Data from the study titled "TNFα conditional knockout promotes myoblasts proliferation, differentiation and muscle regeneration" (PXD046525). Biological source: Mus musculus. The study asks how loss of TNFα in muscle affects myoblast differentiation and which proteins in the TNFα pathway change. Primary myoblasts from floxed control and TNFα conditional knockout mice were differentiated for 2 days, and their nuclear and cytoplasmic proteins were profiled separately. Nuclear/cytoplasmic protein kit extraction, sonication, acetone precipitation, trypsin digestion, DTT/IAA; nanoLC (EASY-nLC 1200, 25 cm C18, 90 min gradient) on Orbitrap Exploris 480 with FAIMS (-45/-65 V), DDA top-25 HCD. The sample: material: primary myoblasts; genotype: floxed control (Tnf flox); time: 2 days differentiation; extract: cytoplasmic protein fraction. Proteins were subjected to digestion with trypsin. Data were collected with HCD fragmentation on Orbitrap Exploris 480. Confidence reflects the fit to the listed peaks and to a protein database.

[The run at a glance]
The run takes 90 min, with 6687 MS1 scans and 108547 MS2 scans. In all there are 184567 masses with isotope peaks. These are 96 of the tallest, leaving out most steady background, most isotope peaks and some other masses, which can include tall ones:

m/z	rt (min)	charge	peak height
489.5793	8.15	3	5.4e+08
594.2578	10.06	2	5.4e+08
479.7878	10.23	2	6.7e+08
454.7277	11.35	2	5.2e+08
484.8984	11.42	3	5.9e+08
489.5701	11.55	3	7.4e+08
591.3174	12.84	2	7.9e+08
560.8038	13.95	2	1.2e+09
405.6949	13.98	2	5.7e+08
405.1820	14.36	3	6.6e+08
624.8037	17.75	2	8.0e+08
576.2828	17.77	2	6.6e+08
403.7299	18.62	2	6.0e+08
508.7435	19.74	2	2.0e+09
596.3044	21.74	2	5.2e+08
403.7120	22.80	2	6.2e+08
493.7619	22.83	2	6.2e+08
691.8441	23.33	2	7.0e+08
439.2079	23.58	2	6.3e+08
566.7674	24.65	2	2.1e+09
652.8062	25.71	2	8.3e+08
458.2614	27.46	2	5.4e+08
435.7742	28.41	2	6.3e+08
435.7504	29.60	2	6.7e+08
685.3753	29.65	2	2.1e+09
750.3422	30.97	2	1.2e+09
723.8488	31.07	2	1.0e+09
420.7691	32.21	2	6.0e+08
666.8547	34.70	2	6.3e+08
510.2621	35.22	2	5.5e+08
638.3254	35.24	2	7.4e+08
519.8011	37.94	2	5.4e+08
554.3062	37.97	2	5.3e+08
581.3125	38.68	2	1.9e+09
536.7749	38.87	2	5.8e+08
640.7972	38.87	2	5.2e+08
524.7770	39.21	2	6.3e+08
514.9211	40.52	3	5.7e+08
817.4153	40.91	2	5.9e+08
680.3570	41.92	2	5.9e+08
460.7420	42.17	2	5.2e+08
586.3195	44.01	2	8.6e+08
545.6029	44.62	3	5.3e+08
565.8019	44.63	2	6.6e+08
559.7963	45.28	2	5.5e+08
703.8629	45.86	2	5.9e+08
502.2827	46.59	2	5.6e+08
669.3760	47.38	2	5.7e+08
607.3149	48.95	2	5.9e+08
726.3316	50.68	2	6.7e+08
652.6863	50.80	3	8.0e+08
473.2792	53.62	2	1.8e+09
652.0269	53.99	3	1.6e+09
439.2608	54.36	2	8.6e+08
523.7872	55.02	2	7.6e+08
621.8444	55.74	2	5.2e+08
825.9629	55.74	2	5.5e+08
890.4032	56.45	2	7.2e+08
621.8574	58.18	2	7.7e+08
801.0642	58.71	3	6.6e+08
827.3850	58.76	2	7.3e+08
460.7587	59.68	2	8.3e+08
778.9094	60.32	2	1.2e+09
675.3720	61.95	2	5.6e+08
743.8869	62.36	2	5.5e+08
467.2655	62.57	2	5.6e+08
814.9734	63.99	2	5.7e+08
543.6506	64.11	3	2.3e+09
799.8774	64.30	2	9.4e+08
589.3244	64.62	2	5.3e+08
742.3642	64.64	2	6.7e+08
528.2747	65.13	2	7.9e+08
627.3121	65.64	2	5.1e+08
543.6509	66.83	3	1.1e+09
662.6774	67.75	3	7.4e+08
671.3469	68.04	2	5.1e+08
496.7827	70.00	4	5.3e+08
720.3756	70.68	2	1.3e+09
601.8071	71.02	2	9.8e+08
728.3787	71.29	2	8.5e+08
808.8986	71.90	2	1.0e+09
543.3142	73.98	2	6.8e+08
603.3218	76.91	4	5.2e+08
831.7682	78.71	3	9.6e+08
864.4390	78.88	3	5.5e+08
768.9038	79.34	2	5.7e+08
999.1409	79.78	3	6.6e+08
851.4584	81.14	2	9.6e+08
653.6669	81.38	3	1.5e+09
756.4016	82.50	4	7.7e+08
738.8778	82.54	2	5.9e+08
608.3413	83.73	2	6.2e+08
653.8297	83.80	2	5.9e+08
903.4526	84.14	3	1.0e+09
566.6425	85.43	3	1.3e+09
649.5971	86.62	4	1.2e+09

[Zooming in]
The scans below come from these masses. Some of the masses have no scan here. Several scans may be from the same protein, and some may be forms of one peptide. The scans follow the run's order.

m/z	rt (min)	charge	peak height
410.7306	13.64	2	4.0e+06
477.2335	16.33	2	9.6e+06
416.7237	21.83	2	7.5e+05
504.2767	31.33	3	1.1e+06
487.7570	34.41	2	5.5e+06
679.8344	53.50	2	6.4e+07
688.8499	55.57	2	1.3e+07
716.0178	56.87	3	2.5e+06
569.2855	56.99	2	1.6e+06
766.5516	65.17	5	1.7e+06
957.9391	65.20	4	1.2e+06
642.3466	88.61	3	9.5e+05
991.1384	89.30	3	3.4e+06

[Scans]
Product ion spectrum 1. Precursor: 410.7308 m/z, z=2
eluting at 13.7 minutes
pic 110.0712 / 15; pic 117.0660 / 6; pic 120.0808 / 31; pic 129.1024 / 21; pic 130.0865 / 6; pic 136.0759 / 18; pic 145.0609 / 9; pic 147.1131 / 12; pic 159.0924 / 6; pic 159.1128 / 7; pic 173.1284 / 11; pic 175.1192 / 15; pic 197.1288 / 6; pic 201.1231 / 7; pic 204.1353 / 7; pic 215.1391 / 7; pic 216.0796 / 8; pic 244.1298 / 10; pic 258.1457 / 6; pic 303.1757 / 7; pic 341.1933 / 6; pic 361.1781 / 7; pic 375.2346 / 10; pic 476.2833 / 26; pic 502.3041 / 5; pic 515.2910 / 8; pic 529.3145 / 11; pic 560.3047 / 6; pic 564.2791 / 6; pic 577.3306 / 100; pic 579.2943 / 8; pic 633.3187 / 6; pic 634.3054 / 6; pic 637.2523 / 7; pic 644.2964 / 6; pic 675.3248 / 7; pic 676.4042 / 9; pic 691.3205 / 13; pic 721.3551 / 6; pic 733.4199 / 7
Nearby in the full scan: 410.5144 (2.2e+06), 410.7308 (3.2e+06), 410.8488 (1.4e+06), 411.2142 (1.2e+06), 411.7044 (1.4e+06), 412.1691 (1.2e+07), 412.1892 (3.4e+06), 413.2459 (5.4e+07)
Candidates, best first:
#1 SGLSTVTR - 99%
Peak identities: a2 (117.0660), b2 (145.0609), y1 (175.1192), b3 (258.1457), y3 (375.2346), y4 (476.2833), y6 (676.4042), y7 (733.4199)

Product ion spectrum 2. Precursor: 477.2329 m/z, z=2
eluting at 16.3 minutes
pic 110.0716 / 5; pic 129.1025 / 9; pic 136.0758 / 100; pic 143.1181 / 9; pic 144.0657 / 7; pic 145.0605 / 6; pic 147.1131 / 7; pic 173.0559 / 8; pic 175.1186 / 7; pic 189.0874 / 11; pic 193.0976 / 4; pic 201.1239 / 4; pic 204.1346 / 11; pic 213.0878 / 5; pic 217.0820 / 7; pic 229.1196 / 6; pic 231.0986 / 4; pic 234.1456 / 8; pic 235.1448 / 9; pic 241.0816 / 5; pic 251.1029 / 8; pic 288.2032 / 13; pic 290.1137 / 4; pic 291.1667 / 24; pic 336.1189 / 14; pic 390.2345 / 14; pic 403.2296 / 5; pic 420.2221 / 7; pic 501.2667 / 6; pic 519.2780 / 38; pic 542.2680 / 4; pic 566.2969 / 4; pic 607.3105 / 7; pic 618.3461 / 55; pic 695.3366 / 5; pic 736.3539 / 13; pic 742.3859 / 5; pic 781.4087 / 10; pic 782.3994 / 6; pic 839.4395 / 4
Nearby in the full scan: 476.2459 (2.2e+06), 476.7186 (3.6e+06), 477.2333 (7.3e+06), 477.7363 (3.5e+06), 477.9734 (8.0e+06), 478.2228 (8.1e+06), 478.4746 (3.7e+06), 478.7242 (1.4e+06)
Candidates, best first:
#1 DGYVEVSGK - 99%
Peak identities: y1-H2O (129.1025), immonium Y (136.0758), a2 (145.0605), y1 (147.1131), b2 (173.0559), int VE-CO (201.1239), y2 (204.1346), int VE (229.1196), y3 (291.1667), b3 (336.1189), y4 (390.2345), y5-H2O (501.2667), y5 (519.2780), y6 (618.3461), y7 (781.4087)

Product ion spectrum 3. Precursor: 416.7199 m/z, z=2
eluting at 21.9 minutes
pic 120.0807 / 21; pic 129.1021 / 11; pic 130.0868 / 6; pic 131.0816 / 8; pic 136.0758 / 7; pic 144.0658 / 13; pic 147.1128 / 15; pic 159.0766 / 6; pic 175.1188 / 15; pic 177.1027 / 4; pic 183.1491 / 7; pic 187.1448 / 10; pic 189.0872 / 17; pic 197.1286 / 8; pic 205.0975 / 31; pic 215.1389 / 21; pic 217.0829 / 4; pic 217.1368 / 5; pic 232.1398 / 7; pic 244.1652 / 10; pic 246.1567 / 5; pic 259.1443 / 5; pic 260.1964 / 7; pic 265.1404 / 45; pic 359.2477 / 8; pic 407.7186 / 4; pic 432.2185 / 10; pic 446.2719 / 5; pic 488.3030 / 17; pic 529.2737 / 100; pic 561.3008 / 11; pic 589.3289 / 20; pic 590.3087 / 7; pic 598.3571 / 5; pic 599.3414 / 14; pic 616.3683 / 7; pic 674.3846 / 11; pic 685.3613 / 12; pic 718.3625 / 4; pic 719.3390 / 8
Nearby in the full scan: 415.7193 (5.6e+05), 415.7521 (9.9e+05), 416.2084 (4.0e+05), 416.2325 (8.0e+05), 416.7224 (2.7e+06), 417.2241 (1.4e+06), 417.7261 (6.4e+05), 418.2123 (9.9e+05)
Candidates, best first:
#1 FGVPAEGR - 99%
Peak identities: immonium F (120.0807), y1 (175.1188), a2 (177.1027), int VP (197.1286), b2 (205.0975), y2 (232.1398), y5++ (265.1404), precursor-H2O++ (407.7186), y4 (432.2185), y5 (529.2737), y7 (685.3613)

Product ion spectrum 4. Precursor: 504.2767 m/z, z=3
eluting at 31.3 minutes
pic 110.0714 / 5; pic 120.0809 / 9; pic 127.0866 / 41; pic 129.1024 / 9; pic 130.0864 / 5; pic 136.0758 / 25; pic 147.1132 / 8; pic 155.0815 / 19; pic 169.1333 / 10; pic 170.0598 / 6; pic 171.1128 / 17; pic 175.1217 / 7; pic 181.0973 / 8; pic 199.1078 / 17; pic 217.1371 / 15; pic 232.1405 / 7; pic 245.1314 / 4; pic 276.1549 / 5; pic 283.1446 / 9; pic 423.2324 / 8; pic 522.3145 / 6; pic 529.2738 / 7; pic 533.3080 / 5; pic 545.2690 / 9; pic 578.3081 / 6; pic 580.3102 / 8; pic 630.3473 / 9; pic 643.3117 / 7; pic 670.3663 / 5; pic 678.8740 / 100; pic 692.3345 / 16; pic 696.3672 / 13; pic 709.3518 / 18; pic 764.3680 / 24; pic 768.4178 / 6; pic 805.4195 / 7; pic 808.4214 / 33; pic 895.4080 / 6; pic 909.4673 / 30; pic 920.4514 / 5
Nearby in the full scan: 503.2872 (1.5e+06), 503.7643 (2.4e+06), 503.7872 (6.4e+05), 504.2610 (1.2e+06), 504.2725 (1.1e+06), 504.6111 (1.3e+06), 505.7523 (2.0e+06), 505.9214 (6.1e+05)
Candidates, best first:
#1 GPPATAR(+28.03)FGVPAEGR - 35%
Peak identities: immonium F (120.0809), a2 (127.0866), b2 (155.0815), y1 (175.1217), y3++ (181.0973), y2 (232.1405), y5 (529.2738), y12++ (630.3473), y13-NH3++ (670.3663), y13++ (678.8740)

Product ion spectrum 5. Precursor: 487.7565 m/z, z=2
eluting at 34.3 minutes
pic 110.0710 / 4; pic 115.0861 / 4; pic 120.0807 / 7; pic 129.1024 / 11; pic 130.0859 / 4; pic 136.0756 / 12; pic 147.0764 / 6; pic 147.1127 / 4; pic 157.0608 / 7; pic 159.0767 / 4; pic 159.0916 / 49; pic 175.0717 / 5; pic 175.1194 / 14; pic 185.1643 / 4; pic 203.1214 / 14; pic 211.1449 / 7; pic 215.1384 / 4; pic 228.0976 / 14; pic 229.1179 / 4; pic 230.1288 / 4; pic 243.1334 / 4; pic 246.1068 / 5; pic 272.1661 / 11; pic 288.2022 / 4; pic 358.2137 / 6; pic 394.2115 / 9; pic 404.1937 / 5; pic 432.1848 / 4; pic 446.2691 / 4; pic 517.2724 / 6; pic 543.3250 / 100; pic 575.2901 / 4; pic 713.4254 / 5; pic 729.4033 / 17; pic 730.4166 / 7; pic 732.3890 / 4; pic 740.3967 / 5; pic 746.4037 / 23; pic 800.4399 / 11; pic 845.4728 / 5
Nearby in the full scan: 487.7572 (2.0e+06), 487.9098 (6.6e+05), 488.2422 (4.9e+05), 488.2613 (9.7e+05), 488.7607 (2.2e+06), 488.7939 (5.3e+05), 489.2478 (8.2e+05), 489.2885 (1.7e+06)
Candidates, best first:
#1 SSAWPGTLR - 99%
Peak identities: a2 (147.0764), b2-H2O (157.0608), int SA (159.0767), immonium W (159.0916), b2 (175.0717), y1 (175.1194), int TL (215.1384), b3-H2O (228.0976), b3 (246.1068), y5++ (272.1661), y2 (288.2022), a4 (404.1937), b4 (432.1848), y4 (446.2691), y5 (543.3250), y6 (729.4033), y7 (800.4399)

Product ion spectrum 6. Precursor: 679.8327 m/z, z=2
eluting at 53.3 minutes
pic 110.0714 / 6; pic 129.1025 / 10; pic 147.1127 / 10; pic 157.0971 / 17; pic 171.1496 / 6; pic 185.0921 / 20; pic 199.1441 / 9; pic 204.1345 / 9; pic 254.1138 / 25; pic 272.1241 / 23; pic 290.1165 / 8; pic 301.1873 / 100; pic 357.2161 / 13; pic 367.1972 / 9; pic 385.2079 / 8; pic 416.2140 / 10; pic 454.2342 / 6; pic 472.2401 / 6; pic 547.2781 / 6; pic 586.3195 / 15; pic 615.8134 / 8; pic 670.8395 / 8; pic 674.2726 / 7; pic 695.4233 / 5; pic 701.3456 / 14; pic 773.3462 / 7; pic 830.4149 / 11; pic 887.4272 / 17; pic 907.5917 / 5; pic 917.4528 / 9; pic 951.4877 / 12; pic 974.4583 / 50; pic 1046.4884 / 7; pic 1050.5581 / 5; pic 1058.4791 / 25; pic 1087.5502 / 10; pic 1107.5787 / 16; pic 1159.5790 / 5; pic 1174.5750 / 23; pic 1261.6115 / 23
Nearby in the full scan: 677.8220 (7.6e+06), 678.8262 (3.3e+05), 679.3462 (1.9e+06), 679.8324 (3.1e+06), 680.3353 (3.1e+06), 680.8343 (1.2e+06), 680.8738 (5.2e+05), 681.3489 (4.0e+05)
Candidates, best first:
#1 PSSISWDGLDPGK - 99%
Peak identities: y1-H2O (129.1025), y1 (147.1127), a2 (157.0971), b2 (185.0921), y2 (204.1345), b3-H2O (254.1138), b3 (272.1241), y3 (301.1873), a4 (357.2161), b4-H2O (367.1972), b4 (385.2079), y4 (416.2140), b5-H2O (454.2342), b5 (472.2401), y6 (586.3195), y7 (701.3456), b7 (773.3462), y8 (887.4272), y9 (974.4583), b10 (1058.4791), y10 (1087.5502), y11 (1174.5750), y12 (1261.6115)

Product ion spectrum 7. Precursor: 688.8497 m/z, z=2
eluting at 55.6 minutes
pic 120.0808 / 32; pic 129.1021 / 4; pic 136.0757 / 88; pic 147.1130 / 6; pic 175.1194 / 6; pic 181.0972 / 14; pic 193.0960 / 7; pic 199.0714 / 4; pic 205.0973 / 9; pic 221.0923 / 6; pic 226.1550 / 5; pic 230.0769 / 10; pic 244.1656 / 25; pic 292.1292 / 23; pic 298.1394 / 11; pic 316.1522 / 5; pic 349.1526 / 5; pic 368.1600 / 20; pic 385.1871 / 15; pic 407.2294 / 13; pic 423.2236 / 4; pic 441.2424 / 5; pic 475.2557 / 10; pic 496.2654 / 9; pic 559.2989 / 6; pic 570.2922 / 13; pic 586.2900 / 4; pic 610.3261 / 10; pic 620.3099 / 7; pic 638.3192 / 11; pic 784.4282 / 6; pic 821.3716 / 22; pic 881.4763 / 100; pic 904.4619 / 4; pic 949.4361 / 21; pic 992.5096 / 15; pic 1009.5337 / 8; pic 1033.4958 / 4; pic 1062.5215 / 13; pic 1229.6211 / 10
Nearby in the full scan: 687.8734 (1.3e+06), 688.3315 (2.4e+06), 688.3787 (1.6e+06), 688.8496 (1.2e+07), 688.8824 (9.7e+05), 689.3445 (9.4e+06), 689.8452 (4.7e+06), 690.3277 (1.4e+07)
Candidates, best first:
#1 FGYQPTIYYPK - 99%
Peak identities: immonium F (120.0808), y1-H2O (129.1021), immonium Y (136.0757), y1 (147.1130), int GY-CO (193.0960), b2 (205.0973), int GY (221.0923), y2-H2O (226.1550), y2 (244.1656), int YQ (292.1292), int GYQ (349.1526), b3 (368.1600), y3 (407.2294), y7++ (441.2424), int PTIY (475.2557), y8-H2O++ (496.2654), y4 (570.2922), int PTIYY (638.3192), y6 (784.4282), y7 (881.4763), y8-NH3 (992.5096), y8 (1009.5337), y10 (1229.6211)

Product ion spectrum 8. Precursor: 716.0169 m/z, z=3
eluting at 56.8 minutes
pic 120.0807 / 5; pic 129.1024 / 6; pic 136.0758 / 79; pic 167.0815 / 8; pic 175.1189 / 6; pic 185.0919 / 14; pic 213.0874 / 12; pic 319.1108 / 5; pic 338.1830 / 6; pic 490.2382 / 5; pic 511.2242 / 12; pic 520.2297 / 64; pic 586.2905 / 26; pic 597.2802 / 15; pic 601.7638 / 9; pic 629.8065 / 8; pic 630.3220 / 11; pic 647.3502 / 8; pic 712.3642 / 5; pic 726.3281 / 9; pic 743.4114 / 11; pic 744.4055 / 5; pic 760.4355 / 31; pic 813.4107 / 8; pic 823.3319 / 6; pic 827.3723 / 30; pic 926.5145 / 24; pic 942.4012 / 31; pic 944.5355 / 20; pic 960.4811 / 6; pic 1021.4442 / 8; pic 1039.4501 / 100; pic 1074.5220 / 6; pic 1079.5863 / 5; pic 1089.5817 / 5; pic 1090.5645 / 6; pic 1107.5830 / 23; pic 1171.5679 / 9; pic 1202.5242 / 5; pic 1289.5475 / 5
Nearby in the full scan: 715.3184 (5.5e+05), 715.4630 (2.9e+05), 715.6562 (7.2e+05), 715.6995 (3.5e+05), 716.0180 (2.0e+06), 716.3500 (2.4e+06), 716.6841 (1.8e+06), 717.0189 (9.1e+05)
Candidates, best first:
#1 KYQLNLPSYPDTEC(+57.02)VYR - 99%
Peak identities: immonium Y (136.0758), int PS-H2O (167.0815), y1 (175.1189), int PS (185.0919), int PD (213.0874), y2 (338.1830), y8-H2O++ (511.2242), y8++ (520.2297), y4 (597.2802), y9++ (601.7638), b5-NH3 (630.3220), b5 (647.3502), y5 (726.3281), b6-NH3 (743.4114), b6 (760.4355), y6 (827.3723), b8-H2O (926.5145), y7 (942.4012), y8-H2O (1021.4442), y8 (1039.4501), a9 (1079.5863), b9-H2O (1089.5817), b9-NH3 (1090.5645), b9 (1107.5830), y9 (1202.5242), y10 (1289.5475)

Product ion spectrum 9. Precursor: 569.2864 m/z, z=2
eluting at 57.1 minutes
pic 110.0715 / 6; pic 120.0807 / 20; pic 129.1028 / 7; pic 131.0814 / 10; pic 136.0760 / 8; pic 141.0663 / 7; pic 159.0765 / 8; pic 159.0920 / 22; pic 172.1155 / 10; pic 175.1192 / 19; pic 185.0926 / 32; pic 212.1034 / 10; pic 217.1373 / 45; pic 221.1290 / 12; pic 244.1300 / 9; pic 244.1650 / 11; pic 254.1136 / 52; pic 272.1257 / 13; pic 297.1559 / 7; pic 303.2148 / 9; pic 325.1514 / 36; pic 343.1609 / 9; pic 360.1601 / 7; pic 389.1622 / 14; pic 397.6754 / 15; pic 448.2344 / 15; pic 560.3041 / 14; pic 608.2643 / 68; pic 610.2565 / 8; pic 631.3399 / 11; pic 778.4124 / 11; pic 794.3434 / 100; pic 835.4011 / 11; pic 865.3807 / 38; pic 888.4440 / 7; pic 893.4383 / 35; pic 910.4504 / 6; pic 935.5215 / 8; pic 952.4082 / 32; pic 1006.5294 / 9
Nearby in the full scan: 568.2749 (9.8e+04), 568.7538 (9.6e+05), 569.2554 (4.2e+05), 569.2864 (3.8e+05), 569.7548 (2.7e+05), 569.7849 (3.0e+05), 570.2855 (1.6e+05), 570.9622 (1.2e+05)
Candidates, best first:
#1 MLDFAGLQDK - 99%
Peak identities: immonium F (120.0807), y1-H2O (129.1028), a2 (217.1373), y2-H2O (244.1300), b3 (360.1601), y5 (560.3041), y6 (631.3399), y7 (778.4124), y8 (893.4383), y9 (1006.5294)

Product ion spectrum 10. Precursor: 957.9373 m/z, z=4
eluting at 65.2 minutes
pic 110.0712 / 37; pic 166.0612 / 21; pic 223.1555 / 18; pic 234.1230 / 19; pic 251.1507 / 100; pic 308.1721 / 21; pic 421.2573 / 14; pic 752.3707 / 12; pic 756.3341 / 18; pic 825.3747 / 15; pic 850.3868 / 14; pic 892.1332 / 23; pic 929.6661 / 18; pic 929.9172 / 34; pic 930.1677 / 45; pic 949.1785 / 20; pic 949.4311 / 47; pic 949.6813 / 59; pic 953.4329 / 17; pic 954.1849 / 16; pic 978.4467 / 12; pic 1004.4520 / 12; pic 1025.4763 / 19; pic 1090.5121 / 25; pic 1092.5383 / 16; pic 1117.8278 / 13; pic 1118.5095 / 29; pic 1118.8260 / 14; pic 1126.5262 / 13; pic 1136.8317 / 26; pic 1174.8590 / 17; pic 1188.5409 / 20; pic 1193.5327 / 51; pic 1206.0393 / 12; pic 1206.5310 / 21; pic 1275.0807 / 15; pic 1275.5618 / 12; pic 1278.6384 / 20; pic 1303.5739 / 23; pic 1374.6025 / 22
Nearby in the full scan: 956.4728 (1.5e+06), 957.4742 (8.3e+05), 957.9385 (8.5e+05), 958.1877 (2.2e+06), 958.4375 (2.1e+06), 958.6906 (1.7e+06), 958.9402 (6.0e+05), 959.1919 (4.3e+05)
Candidates, best first:
#1 LHGLGPEDEGIYHC(+57.02)APSAWVQHADYSWYQAGSAR - 90%
Peak identities: immonium H (110.0712), a2 (223.1555), b2 (251.1507), b3 (308.1721), b4 (421.2573), y7 (752.3707), y13++ (756.3341), b15++ (825.3747), y33++++ (929.6661), y33++++ isotope (929.9172), y33++++ 2nd isotope (930.1677), precursor-H2O++++ (953.4329), y9 (1025.4763), y19++ (1090.5121), y29+++ (1117.8278), y30+++ (1136.8317), y10 (1188.5409), y32+++ (1193.5327), y21++ (1206.0393), y21++ isotope (1206.5310), y11 (1303.5739), y12 (1374.6025)

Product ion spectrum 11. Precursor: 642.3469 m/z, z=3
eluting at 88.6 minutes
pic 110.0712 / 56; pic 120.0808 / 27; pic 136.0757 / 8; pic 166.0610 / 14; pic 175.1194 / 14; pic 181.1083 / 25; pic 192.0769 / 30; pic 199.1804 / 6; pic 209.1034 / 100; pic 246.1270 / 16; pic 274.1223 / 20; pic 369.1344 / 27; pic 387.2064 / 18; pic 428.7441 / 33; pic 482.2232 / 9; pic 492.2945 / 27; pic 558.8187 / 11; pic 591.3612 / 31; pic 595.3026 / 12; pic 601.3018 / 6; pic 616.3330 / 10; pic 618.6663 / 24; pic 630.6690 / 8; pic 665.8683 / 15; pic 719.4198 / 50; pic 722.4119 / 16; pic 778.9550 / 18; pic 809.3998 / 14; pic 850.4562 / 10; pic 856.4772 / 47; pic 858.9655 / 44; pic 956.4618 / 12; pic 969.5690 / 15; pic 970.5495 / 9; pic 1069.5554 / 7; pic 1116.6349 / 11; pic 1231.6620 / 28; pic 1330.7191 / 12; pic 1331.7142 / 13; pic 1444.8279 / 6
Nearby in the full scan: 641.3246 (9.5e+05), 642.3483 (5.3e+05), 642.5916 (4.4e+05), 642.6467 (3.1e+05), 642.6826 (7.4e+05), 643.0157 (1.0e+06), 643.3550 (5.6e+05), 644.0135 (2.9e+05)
Candidates, best first:
#1 AHC(+57.02)LLVDFLHQVGLFR - 99%
Peak identities: immonium H (110.0712), immonium F (120.0808), y1 (175.1194), a2 (181.1083), b2 (209.1034), int C(+57.02)L-CO (246.1270), int C(+57.02)L (274.1223), b3 (369.1344), int C(+57.02)LL (387.2064), y7++ (428.7441), b4 (482.2232), y4 (492.2945), y9++ (558.8187), y5 (591.3612), b5 (595.3026), y10++ (616.3330), y15+++ (618.6663), y11++ (665.8683), y6 (719.4198), y12++ (722.4119), y13++ (778.9550), b7 (809.3998), y14-NH3++ (850.4562), y7 (856.4772), y14++ (858.9655), b8 (956.4618), y8 (969.5690), b9 (1069.5554), y9 (1116.6349), y10 (1231.6620), y11 (1330.7191), y11 isotope (1331.7142)

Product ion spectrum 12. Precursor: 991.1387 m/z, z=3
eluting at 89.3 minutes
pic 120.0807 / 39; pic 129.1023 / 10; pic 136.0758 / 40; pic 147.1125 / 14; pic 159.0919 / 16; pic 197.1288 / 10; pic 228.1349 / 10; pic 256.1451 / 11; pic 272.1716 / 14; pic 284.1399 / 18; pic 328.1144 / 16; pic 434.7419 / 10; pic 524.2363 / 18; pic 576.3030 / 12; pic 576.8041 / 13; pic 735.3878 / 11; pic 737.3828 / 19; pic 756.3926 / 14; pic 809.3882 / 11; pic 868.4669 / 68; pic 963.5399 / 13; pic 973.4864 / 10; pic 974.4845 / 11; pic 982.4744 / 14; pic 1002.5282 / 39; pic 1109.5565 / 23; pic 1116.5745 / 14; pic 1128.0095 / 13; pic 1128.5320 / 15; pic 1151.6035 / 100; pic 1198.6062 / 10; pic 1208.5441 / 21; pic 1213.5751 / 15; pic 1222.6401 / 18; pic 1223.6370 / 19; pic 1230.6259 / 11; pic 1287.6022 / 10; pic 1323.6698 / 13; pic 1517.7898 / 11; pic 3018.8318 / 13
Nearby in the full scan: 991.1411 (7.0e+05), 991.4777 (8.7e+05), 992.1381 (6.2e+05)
Candidates, best first:
#1 LLDDGFGMDPFPDDLTAPWPEWALPR - 60%
Peak identities: immonium F (120.0807), immonium W (159.0919), int PW-CO (256.1451), y2 (272.1716), int PW (284.1399), int PDD (328.1144), y7++ (434.7419), y9++ (576.3030), y9++ isotope (576.8041), y7 (868.4669), y9 (1151.6035), b11 (1208.5441), y10 (1222.6401), y10 isotope (1223.6370), y11 (1323.6698)

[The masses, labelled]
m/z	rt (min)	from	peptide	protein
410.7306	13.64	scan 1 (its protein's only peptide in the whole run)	SGLSTVTR	Kncn (rests on one peptide)
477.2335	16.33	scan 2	DGYVEVSGK	Hspb8
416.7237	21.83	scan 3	FGVPAEGR	Hspb8
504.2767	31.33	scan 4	GPPATAR(+28.03)FGVPAEGR (only a guess)	Hspb8, if the peptide is right
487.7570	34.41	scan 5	SSAWPGTLR	Hspb8
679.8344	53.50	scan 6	PSSISWDGLDPGK	Pebp1
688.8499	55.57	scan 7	FGYQPTIYYPK	Naxe
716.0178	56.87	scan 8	KYQLNLPSYPDTEC(+57.02)VYR	Naxe
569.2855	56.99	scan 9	MLDFAGLQDK	Comt
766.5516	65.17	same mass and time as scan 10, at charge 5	LHGLGPEDEGIYHC(+57.02)APSAWVQHADYSWYQAGSAR	Igsf8
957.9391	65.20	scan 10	LHGLGPEDEGIYHC(+57.02)APSAWVQHADYSWYQAGSAR	Igsf8
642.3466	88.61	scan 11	AHC(+57.02)LLVDFLHQVGLFR	Nup133
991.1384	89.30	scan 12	LLDDGFGMDPFPDDLTAPWPEWALPR (uncertain)	Hspb8, if the peptide is right

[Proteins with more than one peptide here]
- Scans 2, 3 and 5: 3 peptides of Heat shock protein beta-8 (Hspb8, Q9JK92). These scans cover residues 57-65, 79-86 and 116-124 of its 196 residues. Scans 4 and 12 may belong here too.
- Scans 7 and 8: 2 peptides of NAD(P)H-hydrate epimerase (Naxe, Q8K4Z3). These scans cover residues 128-138 and 264-280 of its 282 residues.